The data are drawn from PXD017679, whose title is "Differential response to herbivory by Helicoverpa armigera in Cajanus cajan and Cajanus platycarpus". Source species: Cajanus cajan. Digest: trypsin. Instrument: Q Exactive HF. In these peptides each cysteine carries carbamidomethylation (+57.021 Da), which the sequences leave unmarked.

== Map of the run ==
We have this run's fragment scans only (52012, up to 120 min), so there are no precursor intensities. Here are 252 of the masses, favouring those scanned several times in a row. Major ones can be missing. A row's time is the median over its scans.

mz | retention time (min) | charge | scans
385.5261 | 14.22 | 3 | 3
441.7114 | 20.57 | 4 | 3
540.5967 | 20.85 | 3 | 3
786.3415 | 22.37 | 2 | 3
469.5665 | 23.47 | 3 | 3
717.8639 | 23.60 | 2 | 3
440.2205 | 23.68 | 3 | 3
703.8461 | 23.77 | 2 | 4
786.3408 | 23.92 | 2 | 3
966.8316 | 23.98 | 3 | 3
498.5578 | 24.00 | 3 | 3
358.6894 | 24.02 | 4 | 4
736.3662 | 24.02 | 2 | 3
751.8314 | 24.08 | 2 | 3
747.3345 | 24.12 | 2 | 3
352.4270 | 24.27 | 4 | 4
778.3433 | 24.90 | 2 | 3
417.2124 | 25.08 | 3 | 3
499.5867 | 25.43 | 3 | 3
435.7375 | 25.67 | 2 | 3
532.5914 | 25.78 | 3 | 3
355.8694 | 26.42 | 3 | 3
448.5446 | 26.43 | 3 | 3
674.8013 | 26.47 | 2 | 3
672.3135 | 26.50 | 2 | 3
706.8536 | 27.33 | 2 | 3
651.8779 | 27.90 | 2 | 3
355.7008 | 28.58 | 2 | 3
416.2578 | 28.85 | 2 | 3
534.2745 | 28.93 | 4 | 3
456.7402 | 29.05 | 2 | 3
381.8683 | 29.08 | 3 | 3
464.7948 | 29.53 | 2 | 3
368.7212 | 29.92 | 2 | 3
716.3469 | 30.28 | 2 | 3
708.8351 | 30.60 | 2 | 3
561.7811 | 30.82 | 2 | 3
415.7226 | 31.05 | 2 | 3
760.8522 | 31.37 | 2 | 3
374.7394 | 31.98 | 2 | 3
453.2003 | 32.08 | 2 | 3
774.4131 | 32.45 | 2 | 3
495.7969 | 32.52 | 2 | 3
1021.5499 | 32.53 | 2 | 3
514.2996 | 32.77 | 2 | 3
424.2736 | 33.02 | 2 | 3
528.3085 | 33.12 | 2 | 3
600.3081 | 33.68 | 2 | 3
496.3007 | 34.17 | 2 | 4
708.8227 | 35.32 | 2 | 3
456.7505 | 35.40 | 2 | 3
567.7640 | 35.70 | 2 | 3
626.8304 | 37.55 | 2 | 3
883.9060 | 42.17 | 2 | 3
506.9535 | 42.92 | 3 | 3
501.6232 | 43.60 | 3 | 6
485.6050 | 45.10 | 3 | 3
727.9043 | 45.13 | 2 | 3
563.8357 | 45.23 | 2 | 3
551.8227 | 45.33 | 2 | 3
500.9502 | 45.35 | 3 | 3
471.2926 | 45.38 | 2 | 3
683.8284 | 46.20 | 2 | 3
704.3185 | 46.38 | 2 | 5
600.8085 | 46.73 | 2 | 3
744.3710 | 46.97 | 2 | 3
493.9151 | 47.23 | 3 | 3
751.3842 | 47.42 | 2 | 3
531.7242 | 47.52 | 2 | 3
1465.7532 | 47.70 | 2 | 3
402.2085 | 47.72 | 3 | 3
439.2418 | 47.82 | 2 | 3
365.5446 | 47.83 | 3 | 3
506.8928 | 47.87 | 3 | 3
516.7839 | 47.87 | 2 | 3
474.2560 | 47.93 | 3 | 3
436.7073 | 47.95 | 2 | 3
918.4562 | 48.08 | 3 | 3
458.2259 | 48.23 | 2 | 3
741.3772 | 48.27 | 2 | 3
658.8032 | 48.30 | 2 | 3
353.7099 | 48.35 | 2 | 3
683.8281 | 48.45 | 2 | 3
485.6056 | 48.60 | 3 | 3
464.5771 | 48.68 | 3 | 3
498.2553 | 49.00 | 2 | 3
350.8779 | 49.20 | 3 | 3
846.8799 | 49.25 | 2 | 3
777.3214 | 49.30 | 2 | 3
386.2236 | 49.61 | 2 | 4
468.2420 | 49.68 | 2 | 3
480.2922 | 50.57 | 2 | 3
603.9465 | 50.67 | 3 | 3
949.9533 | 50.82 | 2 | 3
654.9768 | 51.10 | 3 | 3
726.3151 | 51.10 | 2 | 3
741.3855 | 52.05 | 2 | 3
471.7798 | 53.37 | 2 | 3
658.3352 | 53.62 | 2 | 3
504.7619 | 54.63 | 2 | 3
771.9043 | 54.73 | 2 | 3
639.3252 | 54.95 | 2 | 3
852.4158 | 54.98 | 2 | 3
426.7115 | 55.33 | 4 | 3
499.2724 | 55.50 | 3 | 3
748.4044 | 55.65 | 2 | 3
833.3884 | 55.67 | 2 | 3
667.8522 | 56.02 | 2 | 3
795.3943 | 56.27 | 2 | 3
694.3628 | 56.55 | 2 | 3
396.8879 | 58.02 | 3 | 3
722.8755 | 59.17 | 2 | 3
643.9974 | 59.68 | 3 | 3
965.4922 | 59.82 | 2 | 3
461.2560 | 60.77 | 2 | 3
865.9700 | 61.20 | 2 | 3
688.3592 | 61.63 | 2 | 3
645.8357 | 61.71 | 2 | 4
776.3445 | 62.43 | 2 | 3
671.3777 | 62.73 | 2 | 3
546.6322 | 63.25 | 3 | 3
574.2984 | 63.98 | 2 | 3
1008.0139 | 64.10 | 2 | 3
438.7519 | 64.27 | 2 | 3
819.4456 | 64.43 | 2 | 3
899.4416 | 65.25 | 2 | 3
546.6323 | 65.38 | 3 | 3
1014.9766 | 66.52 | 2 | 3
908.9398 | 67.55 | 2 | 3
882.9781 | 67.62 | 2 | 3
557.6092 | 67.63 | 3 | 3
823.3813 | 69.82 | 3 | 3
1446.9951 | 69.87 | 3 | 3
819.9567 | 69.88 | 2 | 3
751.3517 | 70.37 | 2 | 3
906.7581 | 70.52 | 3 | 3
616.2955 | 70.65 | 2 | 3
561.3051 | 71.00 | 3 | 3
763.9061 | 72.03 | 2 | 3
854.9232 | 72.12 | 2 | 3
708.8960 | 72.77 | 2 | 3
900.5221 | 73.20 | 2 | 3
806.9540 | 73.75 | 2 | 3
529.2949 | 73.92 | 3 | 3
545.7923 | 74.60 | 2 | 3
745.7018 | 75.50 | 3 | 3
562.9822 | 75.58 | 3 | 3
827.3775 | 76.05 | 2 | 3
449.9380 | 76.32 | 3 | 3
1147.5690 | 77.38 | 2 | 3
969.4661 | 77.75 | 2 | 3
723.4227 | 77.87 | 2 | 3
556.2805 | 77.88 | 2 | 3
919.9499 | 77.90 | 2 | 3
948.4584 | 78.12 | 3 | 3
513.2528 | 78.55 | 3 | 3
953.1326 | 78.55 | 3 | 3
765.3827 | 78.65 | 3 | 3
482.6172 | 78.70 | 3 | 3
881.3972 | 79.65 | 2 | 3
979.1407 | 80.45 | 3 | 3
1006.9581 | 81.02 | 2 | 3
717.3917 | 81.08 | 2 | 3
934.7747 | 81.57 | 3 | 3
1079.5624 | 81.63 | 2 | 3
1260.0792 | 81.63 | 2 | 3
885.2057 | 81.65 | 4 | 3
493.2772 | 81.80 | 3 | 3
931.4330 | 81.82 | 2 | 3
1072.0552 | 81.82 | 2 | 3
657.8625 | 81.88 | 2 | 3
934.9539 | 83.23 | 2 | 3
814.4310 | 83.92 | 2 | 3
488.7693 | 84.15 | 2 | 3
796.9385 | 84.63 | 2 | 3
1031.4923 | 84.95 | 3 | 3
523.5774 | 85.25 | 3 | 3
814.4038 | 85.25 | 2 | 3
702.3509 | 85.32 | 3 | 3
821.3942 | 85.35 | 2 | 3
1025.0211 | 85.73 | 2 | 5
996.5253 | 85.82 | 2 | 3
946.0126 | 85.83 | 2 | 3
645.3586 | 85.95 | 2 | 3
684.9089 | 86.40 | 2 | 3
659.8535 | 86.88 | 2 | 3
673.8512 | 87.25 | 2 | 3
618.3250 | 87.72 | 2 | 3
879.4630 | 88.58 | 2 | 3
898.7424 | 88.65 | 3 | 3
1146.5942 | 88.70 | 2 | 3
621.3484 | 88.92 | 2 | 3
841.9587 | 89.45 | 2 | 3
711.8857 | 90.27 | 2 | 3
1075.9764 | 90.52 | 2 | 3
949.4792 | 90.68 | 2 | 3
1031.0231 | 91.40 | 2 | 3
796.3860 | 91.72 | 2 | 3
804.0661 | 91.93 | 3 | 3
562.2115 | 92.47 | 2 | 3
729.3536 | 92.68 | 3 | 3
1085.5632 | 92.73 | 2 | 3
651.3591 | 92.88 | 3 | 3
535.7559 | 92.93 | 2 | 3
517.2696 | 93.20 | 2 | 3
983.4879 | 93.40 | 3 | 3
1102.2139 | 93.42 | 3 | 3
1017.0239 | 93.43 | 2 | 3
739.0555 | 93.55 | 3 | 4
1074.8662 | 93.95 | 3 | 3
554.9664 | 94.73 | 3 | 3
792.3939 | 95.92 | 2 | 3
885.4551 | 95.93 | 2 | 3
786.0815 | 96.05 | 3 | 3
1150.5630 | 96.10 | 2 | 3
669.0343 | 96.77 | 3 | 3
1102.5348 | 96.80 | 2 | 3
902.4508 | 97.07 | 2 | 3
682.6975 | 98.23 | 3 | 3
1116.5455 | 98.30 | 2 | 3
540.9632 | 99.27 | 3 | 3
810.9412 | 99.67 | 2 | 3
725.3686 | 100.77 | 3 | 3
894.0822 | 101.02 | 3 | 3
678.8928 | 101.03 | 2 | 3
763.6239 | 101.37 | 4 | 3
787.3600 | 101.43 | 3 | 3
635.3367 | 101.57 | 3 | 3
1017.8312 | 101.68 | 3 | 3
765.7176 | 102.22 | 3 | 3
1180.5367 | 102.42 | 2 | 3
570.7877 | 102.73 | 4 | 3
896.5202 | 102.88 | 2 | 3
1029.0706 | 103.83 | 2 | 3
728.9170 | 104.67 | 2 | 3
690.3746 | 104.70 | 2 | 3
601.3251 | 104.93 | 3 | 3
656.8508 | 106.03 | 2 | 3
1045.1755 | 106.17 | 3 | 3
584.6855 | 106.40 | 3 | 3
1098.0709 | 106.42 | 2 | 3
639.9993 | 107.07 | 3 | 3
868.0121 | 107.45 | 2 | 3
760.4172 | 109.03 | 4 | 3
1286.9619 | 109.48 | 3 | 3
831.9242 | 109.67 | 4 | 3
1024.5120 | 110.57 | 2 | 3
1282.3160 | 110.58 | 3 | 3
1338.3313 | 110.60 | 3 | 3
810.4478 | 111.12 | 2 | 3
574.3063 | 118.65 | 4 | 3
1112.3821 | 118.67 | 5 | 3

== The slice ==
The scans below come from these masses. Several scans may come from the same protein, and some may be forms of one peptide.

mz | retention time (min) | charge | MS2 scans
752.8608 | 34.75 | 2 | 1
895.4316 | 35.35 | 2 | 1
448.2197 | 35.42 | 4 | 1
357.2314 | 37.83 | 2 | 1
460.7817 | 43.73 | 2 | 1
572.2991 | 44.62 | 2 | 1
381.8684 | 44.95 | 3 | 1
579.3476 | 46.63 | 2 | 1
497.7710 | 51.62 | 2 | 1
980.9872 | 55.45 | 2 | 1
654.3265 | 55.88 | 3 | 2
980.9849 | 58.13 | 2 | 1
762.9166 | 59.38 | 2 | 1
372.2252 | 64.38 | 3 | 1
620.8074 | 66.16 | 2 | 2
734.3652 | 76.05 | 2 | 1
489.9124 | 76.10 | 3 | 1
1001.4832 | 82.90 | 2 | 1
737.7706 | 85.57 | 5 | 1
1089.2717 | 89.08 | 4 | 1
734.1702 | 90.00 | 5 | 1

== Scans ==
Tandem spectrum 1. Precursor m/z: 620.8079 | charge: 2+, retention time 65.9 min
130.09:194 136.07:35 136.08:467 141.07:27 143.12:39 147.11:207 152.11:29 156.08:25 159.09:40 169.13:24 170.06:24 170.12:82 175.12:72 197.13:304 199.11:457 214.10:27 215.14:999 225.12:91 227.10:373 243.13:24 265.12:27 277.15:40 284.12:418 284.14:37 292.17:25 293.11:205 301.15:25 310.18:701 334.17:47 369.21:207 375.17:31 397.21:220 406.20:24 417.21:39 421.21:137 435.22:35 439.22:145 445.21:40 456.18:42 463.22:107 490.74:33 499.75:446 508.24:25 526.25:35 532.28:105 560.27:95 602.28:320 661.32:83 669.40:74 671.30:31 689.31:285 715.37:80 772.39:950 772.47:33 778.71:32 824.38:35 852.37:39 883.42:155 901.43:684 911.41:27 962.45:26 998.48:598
Leading candidate: ELPEGLYEYK
Confidence in the match: almost certain
From: Dual specificity protein phosphatase 4 (KK1_023066, A0A151T0U4)
Peaks accounted for: y1-NH3 130.09, Y immonium 136.08, y1 147.11, int. PE-CO 199.11, a2 215.14, b2-H2O 225.12, int. PE 227.10, b2 243.13, int. YE-CO 265.12, int. LY 277.15, int. PEG 284.12, y2-H2O 292.17, int. YE 293.11, y2 310.18, int. GLY 334.17, int. LPEG 397.21, int. LYE 406.20, y3-H2O 421.21, y3 439.22, int. YEY 456.18, int. EGLY 463.22, y8-H2O++ 490.74, y8++ 499.75, b5-H2O 508.24, b5 526.25, int. PEGLY 560.27, y4 602.28, int. PEGLYE 689.31, y5 715.37, y6 772.39, y7-H2O 883.42, y7 901.43, y8 998.48

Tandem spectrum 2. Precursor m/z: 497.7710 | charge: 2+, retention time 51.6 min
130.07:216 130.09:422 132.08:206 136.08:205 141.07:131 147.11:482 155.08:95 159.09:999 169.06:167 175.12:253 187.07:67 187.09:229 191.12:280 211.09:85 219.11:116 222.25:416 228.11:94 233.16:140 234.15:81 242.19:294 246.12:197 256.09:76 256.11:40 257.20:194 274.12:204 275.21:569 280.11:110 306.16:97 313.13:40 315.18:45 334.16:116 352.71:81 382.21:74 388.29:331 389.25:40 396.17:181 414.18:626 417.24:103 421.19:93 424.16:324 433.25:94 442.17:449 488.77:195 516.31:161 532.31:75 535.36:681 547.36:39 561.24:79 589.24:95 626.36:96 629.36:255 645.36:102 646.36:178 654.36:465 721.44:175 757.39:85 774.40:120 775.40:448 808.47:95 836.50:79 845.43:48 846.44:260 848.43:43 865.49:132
Leading candidate: EGSWFLKK
Confidence in the match: almost certain
From: Dual specificity protein phosphatase 4 (KK1_023066, A0A151T0U4)
Peaks accounted for: y1-NH3 130.09, y1 147.11, W immonium 159.09, b2-H2O 169.06, b2 187.07, b3-H2O 256.09, y2-H2O 257.20, y2 275.21, y5-NH3++ 352.71, y3 388.29, int. FLK 389.25, int. SWF 421.19, y7++ 433.25, b4-H2O 442.17, prec-H2O++ 488.77, y4 535.36, b5-H2O 589.24, y5 721.44, y6 808.47, b7 848.43, y7 865.49

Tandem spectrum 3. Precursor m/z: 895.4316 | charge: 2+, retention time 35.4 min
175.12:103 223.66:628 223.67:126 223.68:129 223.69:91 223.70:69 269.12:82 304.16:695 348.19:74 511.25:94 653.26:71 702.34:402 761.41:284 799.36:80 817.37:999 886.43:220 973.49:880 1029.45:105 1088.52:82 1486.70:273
Leading candidate: ERLTSDDPDLTKDER
Confidence in the match: highly likely
From: Dual specificity protein phosphatase 4 (KK1_023066, A0A151T0U4)
Peaks accounted for: y1 175.12, b2-NH3 269.12, y2 304.16, b6 702.34, y6 761.41, b7-H2O 799.36, b7 817.37, prec-H2O++ 886.43, y8 973.49, b9 1029.45, y9 1088.52, b13 1486.70

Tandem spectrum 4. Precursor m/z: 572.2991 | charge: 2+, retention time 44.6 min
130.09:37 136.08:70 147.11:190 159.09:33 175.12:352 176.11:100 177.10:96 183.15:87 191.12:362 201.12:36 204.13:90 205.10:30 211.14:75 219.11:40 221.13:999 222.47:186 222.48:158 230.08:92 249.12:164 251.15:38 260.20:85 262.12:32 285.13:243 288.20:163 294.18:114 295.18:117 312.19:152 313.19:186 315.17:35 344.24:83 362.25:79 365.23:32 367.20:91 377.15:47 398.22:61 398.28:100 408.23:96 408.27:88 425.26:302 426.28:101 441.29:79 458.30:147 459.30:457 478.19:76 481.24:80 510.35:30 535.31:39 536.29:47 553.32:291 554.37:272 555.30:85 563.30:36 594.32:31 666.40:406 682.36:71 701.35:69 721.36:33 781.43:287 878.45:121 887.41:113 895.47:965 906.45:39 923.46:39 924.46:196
Leading candidate: TFNDIQHLR
Confidence in the match: almost certain
From: Dual specificity protein phosphatase 4 (KK1_023066, A0A151T0U4)
Peaks accounted for: y1 175.12, a2 221.13, int. ND 230.08, b2 249.12, int. HL 251.15, int. FN 262.12, y2 288.20, int. FND 377.15, y3-NH3 408.23, y3 425.26, b4 478.19, y4-H2O 535.31, y4-NH3 536.29, y4 553.32, y5 666.40, y6 781.43, y7-NH3 878.45, y7 895.47
Likely also present: AFGGQSLNYGK [z=2] - y1 147.11, y2 204.13, b2 219.11, y3 367.20, y4 481.24, y5 594.32, y9 923.46

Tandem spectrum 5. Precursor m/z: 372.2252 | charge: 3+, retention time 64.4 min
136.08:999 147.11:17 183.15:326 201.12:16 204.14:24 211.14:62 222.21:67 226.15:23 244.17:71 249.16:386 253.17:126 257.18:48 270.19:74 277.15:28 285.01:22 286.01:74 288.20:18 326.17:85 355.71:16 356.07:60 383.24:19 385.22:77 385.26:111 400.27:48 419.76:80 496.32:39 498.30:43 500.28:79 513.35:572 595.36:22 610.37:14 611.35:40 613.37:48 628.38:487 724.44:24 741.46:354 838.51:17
Leading candidate: YLPLDLRPK
Confidence in the match: almost certain
From: 60S ribosomal protein L35 (KK1_022055, A0A151TN27)
Peaks accounted for: Y immonium 136.08, y1 147.11, int. LP-CO 183.15, int. LP 211.14, y2-H2O 226.15, y2 244.17, a2 249.16, y4++ 257.18, int. LR 270.19, b2 277.15, int. PLD 326.17, y3-NH3 383.24, int. DLR 385.22, y3 400.27, y7++ 419.76, y4-NH3 496.32, int. LDLR 498.30, y4 513.35, int. PLDLR 595.36, y5-H2O 610.37, y5-NH3 611.35, y5 628.38, y6-NH3 724.44, y6 741.46, y7 838.51

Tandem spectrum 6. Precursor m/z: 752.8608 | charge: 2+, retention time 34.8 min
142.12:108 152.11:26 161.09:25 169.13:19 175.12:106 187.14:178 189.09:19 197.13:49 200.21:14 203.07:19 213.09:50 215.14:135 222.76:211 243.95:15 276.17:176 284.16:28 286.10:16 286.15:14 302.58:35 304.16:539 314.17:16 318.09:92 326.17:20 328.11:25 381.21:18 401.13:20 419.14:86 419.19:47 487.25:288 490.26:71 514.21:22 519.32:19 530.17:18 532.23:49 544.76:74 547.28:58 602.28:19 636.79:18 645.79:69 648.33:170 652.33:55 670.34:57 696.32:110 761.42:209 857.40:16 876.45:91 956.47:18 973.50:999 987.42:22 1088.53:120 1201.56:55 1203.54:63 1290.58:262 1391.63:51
Compared with scan 3, the neutral mass is about 285.14 Da lighter. Shared peaks include that scan's y1, y2, y6, y8 and y9. Moved by the same mass: that scan's b7 to 532.23 (b5 here), b13 to 1201.56 (b11 here).
Leading candidate: LTSDDPDLTKDER
Confidence in the match: almost certain
From: Dual specificity protein phosphatase 4 (KK1_023066, A0A151T0U4)
Peaks accounted for: int. TS-CO 161.09, y1 175.12, a2 187.14, int. TS 189.09, b2-H2O 197.13, int. SD 203.07, int. DP 213.09, b2 215.14, b3-H2O 284.16, y2-H2O 286.15, y2 304.16, int. SDD 318.09, int. PDL 326.17, int. DDP 328.11, y6++ 381.21, int. TSDD 419.14, y3 419.19, y8++ 487.25, b5-H2O 514.21, b5 532.23, y9++ 544.76, y4 547.28, y10++ 602.28, y11-H2O++ 636.79, y11++ 645.79, y5 648.33, int. PDLTKD 670.34, y12++ 696.32, y6 761.42, b8 857.40, y7 876.45, y8-NH3 956.47, y8 973.50, y9 1088.53, b11 1201.56, y10 1203.54, y11 1290.58, y12 1391.63

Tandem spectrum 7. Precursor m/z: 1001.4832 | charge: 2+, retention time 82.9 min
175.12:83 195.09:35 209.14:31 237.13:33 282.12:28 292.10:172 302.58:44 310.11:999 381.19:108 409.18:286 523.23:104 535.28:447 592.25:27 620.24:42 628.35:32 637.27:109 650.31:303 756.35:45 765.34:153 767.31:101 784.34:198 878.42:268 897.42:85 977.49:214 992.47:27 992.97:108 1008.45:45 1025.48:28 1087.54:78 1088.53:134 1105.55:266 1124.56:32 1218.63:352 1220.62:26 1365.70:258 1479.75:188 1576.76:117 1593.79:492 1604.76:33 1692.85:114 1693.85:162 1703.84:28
Leading candidate: DGHVNNFIQVLDDSSSVR
Confidence in the match: almost certain
From: Dual specificity protein phosphatase 4 (KK1_023066, A0A151T0U4)
Peaks accounted for: y1 175.12, int. GH 195.09, int. HV-CO 209.14, int. HV 237.13, a3 282.12, b3-H2O 292.10, b3 310.11, a4 381.19, b4 409.18, b5 523.23, y5 535.28, b6-NH3 620.24, b6 637.27, y6 650.31, a7 756.35, y7 765.34, b7-NH3 767.31, b7 784.34, y8 878.42, b8 897.42, y9 977.49, prec-H2O++ 992.47, prec-NH3++ 992.97, b9-NH3 1008.45, b9 1025.48, y10-H2O 1087.54, y10-NH3 1088.53, y10 1105.55, y11 1218.63, y12 1365.70, y13 1479.75, y14-NH3 1576.76, y14 1593.79, y15 1692.85, y15 isotope 1693.85

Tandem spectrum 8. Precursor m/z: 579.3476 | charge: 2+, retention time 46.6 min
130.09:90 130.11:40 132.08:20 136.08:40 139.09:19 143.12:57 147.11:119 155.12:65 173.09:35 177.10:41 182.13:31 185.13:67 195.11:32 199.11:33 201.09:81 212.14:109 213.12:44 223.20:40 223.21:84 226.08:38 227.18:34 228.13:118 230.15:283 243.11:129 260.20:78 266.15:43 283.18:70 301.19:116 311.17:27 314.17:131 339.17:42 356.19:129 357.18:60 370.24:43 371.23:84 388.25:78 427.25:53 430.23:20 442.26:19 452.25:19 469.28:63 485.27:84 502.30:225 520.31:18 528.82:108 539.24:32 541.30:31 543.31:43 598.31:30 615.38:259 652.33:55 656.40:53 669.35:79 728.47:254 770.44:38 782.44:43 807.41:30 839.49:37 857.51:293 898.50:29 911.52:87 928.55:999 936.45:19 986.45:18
Leading candidate: TKAELLNQLK
Confidence in the match: almost certain
From: 60S ribosomal protein L35 (KK1_022055, A0A151TN27)
Peaks accounted for: y1-NH3 130.09, y1 147.11, int. AE-CO 173.09, int. AE 201.09, b2-H2O 212.14, b2-NH3 213.12, int. LL 227.18, int. LN 228.13, b2 230.15, int. NQ 243.11, y2 260.20, b3-H2O 283.18, b3 301.19, int. AEL 314.17, int. LNQ 356.19, y3-H2O 370.24, y3-NH3 371.23, y3 388.25, int. AELL 427.25, b4 430.23, int. KAEL 442.26, int. LLNQ 469.28, y4-NH3 485.27, y4 502.30, y9-NH3++ 520.31, y9++ 528.82, b5 543.31, y5 615.38, b6 656.40, y6 728.47, b7 770.44, y7-H2O 839.49, y7 857.51, b8 898.50, y8-NH3 911.52, y8 928.55

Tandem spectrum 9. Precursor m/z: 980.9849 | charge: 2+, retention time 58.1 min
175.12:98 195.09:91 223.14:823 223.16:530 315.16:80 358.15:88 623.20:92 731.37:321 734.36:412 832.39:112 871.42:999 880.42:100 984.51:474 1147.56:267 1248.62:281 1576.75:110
Leading candidate: AINSNGGVTYIHCTAGLGR
Confidence in the match: highly likely
From: Dual specificity protein phosphatase 4 (KK1_023066, A0A151T0U4)
Peaks accounted for: y1 175.12, y14++ 731.37, y7 734.36, y8 871.42, y17-NH3++ 880.42, y9 984.51, y10 1147.56, y11 1248.62

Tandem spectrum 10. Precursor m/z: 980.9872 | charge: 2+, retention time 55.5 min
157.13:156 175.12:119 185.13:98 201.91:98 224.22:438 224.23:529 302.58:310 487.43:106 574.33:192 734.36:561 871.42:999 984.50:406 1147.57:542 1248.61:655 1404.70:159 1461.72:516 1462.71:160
Same precursor as scan 9, but 3 min earlier. The peaks in common include scan 9's y1, y7, y8, y9, y10 and y11.
Leading candidate: AINSNGGVTYIHCTAGLGR
Confidence in the match: almost certain
From: Dual specificity protein phosphatase 4 (KK1_023066, A0A151T0U4)
Peaks accounted for: a2 157.13, y1 175.12, b2 185.13, y6 574.33, y7 734.36, y8 871.42, y9 984.50, y10 1147.57, y11 1248.61, y13 1404.70, y14 1461.72

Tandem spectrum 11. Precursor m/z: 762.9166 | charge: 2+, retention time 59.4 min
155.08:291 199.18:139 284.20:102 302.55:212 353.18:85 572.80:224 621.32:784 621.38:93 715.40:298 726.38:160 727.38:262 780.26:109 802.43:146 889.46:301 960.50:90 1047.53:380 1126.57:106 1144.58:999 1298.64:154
Leading candidate: LLGPPSASSPTEQLK
Confidence in the match: almost certain
From: Uncharacterized protein (KK1_030456, A0A151RZC1)
Peaks accounted for: int. GP 155.08, a2 199.18, b3 284.20, y11++ 572.80, y12++ 621.32, y6 715.40, y7 802.43, y8 889.46, y9 960.50, y10 1047.53, y11-H2O 1126.57, y11 1144.58

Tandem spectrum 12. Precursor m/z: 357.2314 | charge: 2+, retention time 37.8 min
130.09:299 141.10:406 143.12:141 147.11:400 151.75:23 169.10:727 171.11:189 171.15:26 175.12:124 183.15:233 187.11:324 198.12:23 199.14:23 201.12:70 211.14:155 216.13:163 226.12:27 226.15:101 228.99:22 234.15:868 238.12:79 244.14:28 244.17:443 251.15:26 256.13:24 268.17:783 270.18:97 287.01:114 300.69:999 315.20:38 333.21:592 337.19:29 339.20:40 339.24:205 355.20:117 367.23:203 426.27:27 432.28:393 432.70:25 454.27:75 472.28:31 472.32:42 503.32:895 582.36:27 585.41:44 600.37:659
Leading candidate: LPAVVSK
Confidence in the match: highly likely
From: Dual specificity protein phosphatase 4 (KK1_023066, A0A151T0U4)
Peaks accounted for: y1-NH3 130.09, int. PA-CO 141.10, int. AV-CO 143.12, y1 147.11, int. PA 169.10, int. AV 171.11, int. VV-CO 171.15, a2 183.15, int. VS 187.11, int. VV 199.14, b2 211.14, y2-H2O 216.13, y2 234.15, int. PAV 268.17, int. AVV 270.18, y6++ 300.69, y3-H2O 315.20, y3 333.21, int. PAVV 367.23, y4 432.28, int. PAVVS 454.27, y5 503.32, y6-H2O 582.36, y6 600.37

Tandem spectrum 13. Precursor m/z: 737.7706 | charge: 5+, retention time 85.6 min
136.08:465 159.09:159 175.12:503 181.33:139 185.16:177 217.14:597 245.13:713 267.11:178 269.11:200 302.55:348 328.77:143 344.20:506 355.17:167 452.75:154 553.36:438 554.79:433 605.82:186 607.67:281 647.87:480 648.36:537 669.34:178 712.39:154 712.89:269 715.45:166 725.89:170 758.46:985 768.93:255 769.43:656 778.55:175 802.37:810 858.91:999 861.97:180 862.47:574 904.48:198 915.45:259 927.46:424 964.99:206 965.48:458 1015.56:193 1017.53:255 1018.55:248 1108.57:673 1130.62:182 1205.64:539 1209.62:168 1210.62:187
Leading candidate: HELGM(ox)NYNFIRPDLIVGSCLQTPEDVDKLHR isolated at M+2
Confidence in the match: highly likely
From: Dual specificity protein phosphatase 4 (KK1_023066, A0A151T0U4)
Peaks accounted for: Y immonium 136.08, y1 175.12, b2 267.11, y4 553.36, y9++ 554.79, y11++ 669.34, y12++ 725.89, b13++ 802.37, b14++ 858.91, b15++ 915.45, y16++ 927.46, b16++ 964.99, b16++ isotope 965.48, y9 1108.57, y10 1209.62, y10 isotope 1210.62

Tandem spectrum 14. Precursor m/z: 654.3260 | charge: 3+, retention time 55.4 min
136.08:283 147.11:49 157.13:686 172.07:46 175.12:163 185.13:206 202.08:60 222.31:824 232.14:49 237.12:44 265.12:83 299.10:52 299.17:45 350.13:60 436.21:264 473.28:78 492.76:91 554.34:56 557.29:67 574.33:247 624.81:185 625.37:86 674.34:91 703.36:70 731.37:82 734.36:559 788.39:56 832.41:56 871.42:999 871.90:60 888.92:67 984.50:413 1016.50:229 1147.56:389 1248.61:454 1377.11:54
Same neutral mass as scan 9, at another charge, but 3 min earlier. The peaks in common include scan 9's y1, y7, y8, y9, y10, y11 and y14++.
Leading candidate: AINSNGGVTYIHCTAGLGR
Confidence in the match: almost certain
From: Dual specificity protein phosphatase 4 (KK1_023066, A0A151T0U4)
Peaks accounted for: Y immonium 136.08, a2 157.13, int. NG 172.07, y1 175.12, b2 185.13, int. NS 202.08, y2 232.14, int. TY-CO 237.12, int. TY 265.12, b3 299.17, y8++ 436.21, y5 473.28, y9++ 492.76, y6 574.33, y11++ 624.81, y12++ 674.34, y14++ 731.37, y7 734.36, y15++ 788.39, y8 871.42, y17++ 888.92, y9 984.50, y10 1147.56, y11 1248.61

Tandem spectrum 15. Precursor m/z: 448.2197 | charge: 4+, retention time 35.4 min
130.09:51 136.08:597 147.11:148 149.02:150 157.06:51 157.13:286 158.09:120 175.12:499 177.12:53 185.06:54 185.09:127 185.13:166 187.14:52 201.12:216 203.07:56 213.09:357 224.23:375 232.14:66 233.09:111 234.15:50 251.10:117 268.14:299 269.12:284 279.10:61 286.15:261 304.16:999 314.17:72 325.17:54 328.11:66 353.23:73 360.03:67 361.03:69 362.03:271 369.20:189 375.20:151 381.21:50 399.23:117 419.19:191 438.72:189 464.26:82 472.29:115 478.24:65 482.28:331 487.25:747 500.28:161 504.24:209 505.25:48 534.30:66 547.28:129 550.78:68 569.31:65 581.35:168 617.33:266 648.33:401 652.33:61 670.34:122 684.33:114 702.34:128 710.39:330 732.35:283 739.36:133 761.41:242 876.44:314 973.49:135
Same neutral mass as scan 3, at another charge and at about the same time. Recurring here: scan 3's b6, y1, y2, y6 and y8.
Leading candidate: ERLTSDDPDLTKDER
Confidence in the match: almost certain
From: Dual specificity protein phosphatase 4 (KK1_023066, A0A151T0U4)
Peaks accounted for: y1-NH3 158.09, y1 175.12, int. SD-H2O 185.06, int. DP-CO 185.09, int. SD 203.07, int. DP 213.09, b2-H2O 268.14, b2-NH3 269.12, b2 286.15, y2 304.16, y8+++ 325.17, int. DDP 328.11, y6++ 381.21, b3 399.23, y3 419.19, y7++ 438.72, a4 472.29, y8-H2O++ 478.24, b4-H2O 482.28, y8++ 487.25, b4 500.28, y4 547.28, b5-H2O 569.31, y5 648.33, int. PDLTKD 670.34, b6-H2O 684.33, b6 702.34, y6 761.41, y7 876.44, y8 973.49

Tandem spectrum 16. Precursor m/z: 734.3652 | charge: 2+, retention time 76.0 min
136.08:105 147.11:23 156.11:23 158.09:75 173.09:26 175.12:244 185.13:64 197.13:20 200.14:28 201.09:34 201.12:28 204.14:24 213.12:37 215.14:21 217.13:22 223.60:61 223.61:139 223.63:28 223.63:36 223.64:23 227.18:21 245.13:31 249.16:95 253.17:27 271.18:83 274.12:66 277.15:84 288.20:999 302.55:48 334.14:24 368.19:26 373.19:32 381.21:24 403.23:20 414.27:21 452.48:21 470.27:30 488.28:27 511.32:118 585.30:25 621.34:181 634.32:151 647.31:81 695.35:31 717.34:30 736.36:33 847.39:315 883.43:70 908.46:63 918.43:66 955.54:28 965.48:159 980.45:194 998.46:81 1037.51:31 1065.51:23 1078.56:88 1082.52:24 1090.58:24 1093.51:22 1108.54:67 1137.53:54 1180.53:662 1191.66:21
Leading candidate: AEIRDFDAFDLR
Confidence in the match: almost certain
From: Dual specificity protein phosphatase 4 (KK1_023066, A0A151T0U4)
Peaks accounted for: y1-NH3 158.09, a2 173.09, y1 175.12, b2 201.09, y2-NH3 271.18, y2 288.20, int. FDA 334.14, y3 403.23, b4 470.27, b5 585.30, y5 621.34, y10++ 634.32, b11++ 647.31, y6 736.36, b7 847.39, y7 883.43, b8 918.43, y8-H2O 980.45, y8 998.46, y9-NH3 1137.53, b10 1180.53

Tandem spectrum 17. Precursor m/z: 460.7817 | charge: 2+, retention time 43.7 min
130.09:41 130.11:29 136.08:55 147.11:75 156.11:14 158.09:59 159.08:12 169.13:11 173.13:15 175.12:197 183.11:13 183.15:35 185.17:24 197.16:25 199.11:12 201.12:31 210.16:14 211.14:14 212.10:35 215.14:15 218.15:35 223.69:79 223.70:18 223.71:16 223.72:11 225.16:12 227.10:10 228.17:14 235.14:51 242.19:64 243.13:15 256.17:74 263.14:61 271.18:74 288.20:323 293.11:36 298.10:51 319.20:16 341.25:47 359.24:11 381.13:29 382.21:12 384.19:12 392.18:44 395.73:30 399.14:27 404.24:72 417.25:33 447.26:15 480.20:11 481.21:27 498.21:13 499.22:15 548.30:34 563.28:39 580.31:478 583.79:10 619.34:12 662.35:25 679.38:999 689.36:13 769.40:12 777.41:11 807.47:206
Leading candidate: IKVYELR
Confidence in the match: almost certain
From: 60S ribosomal protein L35 (KK1_022055, A0A151TN27)
Peaks accounted for: Y immonium 136.08, y1-NH3 158.09, y1 175.12, int. EL-CO 215.14, b2-NH3 225.16, int. KV 228.17, int. VY-CO 235.14, b2 242.19, int. EL 243.13, int. VY 263.14, y2-NH3 271.18, y2 288.20, int. YE 293.11, b3 341.25, int. VYE 392.18, y6-NH3++ 395.73, y6++ 404.24, y3 417.25, y4-NH3 563.28, y4 580.31, y5-NH3 662.35, y5 679.38, y6 807.47
Likely also present: CHTVIFATGATAK [z=3] - y1 147.11, y2 218.15, b2 298.10, y3 319.20, b3 399.14, y5 447.26, b4 498.21, y6 548.30, y7 619.34

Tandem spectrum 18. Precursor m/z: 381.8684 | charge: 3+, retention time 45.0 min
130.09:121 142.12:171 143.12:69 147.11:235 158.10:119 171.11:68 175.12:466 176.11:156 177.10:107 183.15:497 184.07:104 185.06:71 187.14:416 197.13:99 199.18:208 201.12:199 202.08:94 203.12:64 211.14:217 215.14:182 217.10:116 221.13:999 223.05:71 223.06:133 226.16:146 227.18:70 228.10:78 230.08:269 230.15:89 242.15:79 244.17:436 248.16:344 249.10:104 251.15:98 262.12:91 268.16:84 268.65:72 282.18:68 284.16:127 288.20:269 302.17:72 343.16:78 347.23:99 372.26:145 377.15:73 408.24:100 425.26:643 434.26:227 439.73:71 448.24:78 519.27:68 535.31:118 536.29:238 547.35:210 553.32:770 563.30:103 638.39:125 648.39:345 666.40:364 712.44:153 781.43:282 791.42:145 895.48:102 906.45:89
The same neutral mass as scan 4, at another charge and at about the same time. Recurring here: that scan's y1, y2, y3, y4, y5, y6 and y7.
Leading candidate: TFNDIQHLR
Confidence in the match: almost certain
From: Dual specificity protein phosphatase 4 (KK1_023066, A0A151T0U4)
Peaks accounted for: y1 175.12, a2 221.13, y4-NH3++ 268.65, y2 288.20, int. NDI 343.16, int. FND 377.15, y3-NH3 408.24, y3 425.26, y7-NH3++ 439.73, y7++ 448.24, y4-H2O 535.31, y4-NH3 536.29, y4 553.32, y5 666.40, y6 781.43, y7 895.48

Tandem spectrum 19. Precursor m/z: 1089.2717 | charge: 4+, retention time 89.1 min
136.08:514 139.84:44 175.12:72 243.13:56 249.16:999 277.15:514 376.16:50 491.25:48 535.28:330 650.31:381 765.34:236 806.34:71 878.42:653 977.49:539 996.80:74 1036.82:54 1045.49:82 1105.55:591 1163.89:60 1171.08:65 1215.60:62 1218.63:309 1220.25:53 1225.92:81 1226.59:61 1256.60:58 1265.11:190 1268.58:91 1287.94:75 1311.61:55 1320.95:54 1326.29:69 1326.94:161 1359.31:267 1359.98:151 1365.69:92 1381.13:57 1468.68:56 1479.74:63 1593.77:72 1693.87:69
Leading candidate: YIVDGEWTCNKDELVTSPNKDGHVNNFIQVLDDSSSVR isolated at M+3
Confidence in the match: highly likely
From: Dual specificity protein phosphatase 4 (KK1_023066, A0A151T0U4)
Peaks accounted for: Y immonium 136.08, y1 175.12, int. EL 243.13, a2 249.16, b2 277.15, int. NNF 376.16, b4 491.25, y5 535.28, y6 650.31, y7 765.34, y8 878.42, y9 977.49, b18-H2O++ 1045.49, y10 1105.55, y21++ 1171.08, y11 1218.63, y23-NH3++ 1256.60, y23++ 1265.11, b36+++ 1359.98, y12 1365.69, y13 1479.74, y14 1593.77

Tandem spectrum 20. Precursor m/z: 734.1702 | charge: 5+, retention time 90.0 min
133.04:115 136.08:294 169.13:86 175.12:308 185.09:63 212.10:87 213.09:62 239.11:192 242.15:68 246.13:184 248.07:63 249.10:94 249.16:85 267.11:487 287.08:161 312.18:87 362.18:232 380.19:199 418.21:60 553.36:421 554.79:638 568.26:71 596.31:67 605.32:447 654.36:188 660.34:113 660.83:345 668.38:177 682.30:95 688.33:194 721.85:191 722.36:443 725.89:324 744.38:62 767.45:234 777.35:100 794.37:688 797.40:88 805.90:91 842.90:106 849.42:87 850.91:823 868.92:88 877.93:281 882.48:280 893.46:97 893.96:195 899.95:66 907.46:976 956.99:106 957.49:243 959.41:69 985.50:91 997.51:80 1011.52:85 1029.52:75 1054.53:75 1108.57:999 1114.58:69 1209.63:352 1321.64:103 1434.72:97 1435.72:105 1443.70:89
Leading candidate: HELGMNYNFIRPDLIVGSCLQTPEDVDKLHR
Confidence in the match: almost certain
From: Dual specificity protein phosphatase 4 (KK1_023066, A0A151T0U4)
Peaks accounted for: C(cam) immonium 133.04, Y immonium 136.08, y1 175.12, int. PD-CO 185.09, int. PD 213.09, a2 239.11, int. LQ 242.15, int. SC 248.07, b2-H2O 249.10, b2 267.11, y2 312.18, b3-H2O 362.18, b3 380.19, y4 553.36, y9++ 554.79, b5 568.26, y10-H2O++ 596.31, y10++ 605.32, y11-H2O++ 660.34, y11-NH3++ 660.83, y5 668.38, b6 682.30, b11++ 688.33, y12++ 725.89, y6 767.45, b13++ 794.37, y13-NH3++ 797.40, y13++ 805.90, y14++ 849.42, b14++ 850.91, y15-H2O++ 868.92, y15++ 877.93, y7 882.48, b15++ 907.46, b16++ 956.99, b8 959.41, b17++ 985.50, y8 1011.52, y9 1108.57, y10 1209.63

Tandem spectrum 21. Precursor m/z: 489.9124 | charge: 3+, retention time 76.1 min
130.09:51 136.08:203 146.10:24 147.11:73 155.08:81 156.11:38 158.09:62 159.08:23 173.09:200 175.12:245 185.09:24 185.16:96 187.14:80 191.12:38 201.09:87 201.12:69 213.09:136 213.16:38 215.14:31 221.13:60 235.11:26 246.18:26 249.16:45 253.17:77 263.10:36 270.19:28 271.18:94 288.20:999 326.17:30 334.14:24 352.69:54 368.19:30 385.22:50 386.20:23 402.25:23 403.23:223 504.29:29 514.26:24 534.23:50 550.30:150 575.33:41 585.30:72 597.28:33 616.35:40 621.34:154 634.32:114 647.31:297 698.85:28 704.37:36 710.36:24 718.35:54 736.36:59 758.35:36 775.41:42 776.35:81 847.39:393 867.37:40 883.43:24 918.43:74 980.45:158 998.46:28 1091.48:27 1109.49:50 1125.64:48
The same neutral mass as scan 16, in a different charge state and at about the same time. Shared peaks include that scan's y1, y2, y3, y5, y6, y7, y8 and y10++.
Leading candidate: AEIRDFDAFDLR
Confidence in the match: almost certain
From: Dual specificity protein phosphatase 4 (KK1_023066, A0A151T0U4)
Peaks accounted for: y1-NH3 158.09, a2 173.09, y1 175.12, b2 201.09, int. DF-CO 235.11, int. DF 263.10, y2-H2O 270.19, y2-NH3 271.18, y2 288.20, int. FDA 334.14, y3-H2O 385.22, y3-NH3 386.20, y3 403.23, int. EIRD 514.26, int. RDFD 534.23, y4 550.30, b5 585.30, y5 621.34, y10++ 634.32, b11++ 647.31, y11++ 698.85, y6-H2O 718.35, y6 736.36, b7 847.39, y7 883.43, b8 918.43, y8-H2O 980.45, y8 998.46

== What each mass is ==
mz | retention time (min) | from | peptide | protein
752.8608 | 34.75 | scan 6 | LTSDDPDLTKDER | Dual specificity protein phosphatase 4 (A0A151T0U4)
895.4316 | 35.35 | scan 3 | ERLTSDDPDLTKDER | Dual specificity protein phosphatase 4 (A0A151T0U4)
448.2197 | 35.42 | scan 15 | ERLTSDDPDLTKDER | Dual specificity protein phosphatase 4 (A0A151T0U4)
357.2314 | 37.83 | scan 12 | LPAVVSK | Dual specificity protein phosphatase 4 (A0A151T0U4)
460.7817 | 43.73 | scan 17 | IKVYELR | 60S ribosomal protein L35 (A0A151TN27)
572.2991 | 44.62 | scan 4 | TFNDIQHLR | Dual specificity protein phosphatase 4 (A0A151T0U4)
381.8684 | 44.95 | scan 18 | TFNDIQHLR | Dual specificity protein phosphatase 4 (A0A151T0U4)
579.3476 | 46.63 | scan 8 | TKAELLNQLK | 60S ribosomal protein L35 (A0A151TN27)
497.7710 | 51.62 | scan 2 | EGSWFLKK | Dual specificity protein phosphatase 4 (A0A151T0U4)
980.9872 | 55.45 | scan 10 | AINSNGGVTYIHCTAGLGR | Dual specificity protein phosphatase 4 (A0A151T0U4)
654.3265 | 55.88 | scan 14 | AINSNGGVTYIHCTAGLGR | Dual specificity protein phosphatase 4 (A0A151T0U4)
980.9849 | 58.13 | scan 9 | AINSNGGVTYIHCTAGLGR | Dual specificity protein phosphatase 4 (A0A151T0U4)
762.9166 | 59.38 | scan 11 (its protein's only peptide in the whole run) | LLGPPSASSPTEQLK | Uncharacterized protein (A0A151RZC1) (rests on one peptide)
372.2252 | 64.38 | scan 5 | YLPLDLRPK | 60S ribosomal protein L35 (A0A151TN27)
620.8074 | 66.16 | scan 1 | ELPEGLYEYK | Dual specificity protein phosphatase 4 (A0A151T0U4)
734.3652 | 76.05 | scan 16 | AEIRDFDAFDLR | Dual specificity protein phosphatase 4 (A0A151T0U4)
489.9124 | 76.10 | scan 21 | AEIRDFDAFDLR | Dual specificity protein phosphatase 4 (A0A151T0U4)
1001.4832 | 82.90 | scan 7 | DGHVNNFIQVLDDSSSVR | Dual specificity protein phosphatase 4 (A0A151T0U4)
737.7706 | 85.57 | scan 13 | HELGM(ox)NYNFIRPDLIVGSCLQTPEDVDKLHR isolated at M+2 | Dual specificity protein phosphatase 4 (A0A151T0U4)
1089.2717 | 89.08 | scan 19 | YIVDGEWTCNKDELVTSPNKDGHVNNFIQVLDDSSSVR isolated at M+3 | Dual specificity protein phosphatase 4 (A0A151T0U4)
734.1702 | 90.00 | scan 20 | HELGMNYNFIRPDLIVGSCLQTPEDVDKLHR | Dual specificity protein phosphatase 4 (A0A151T0U4)

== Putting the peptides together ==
- Scans 1, 2, 3, 4, 6, 7, 9, 10, 12, 13, 14, 15, 16, 18, 19, 20 and 21: 11 peptides of Dual specificity protein phosphatase 4 (KK1_023066, A0A151T0U4). These scans cover residues 44-74, 105-125, 128-134, 138-156, 242-297 and 302-316 of its 331 residues.
- Scans 5, 8 and 17: 3 peptides of 60S ribosomal protein L35 (KK1_022055, A0A151TN27). These scans cover residues 6-12, 15-24 and 80-88 of its 125 residues.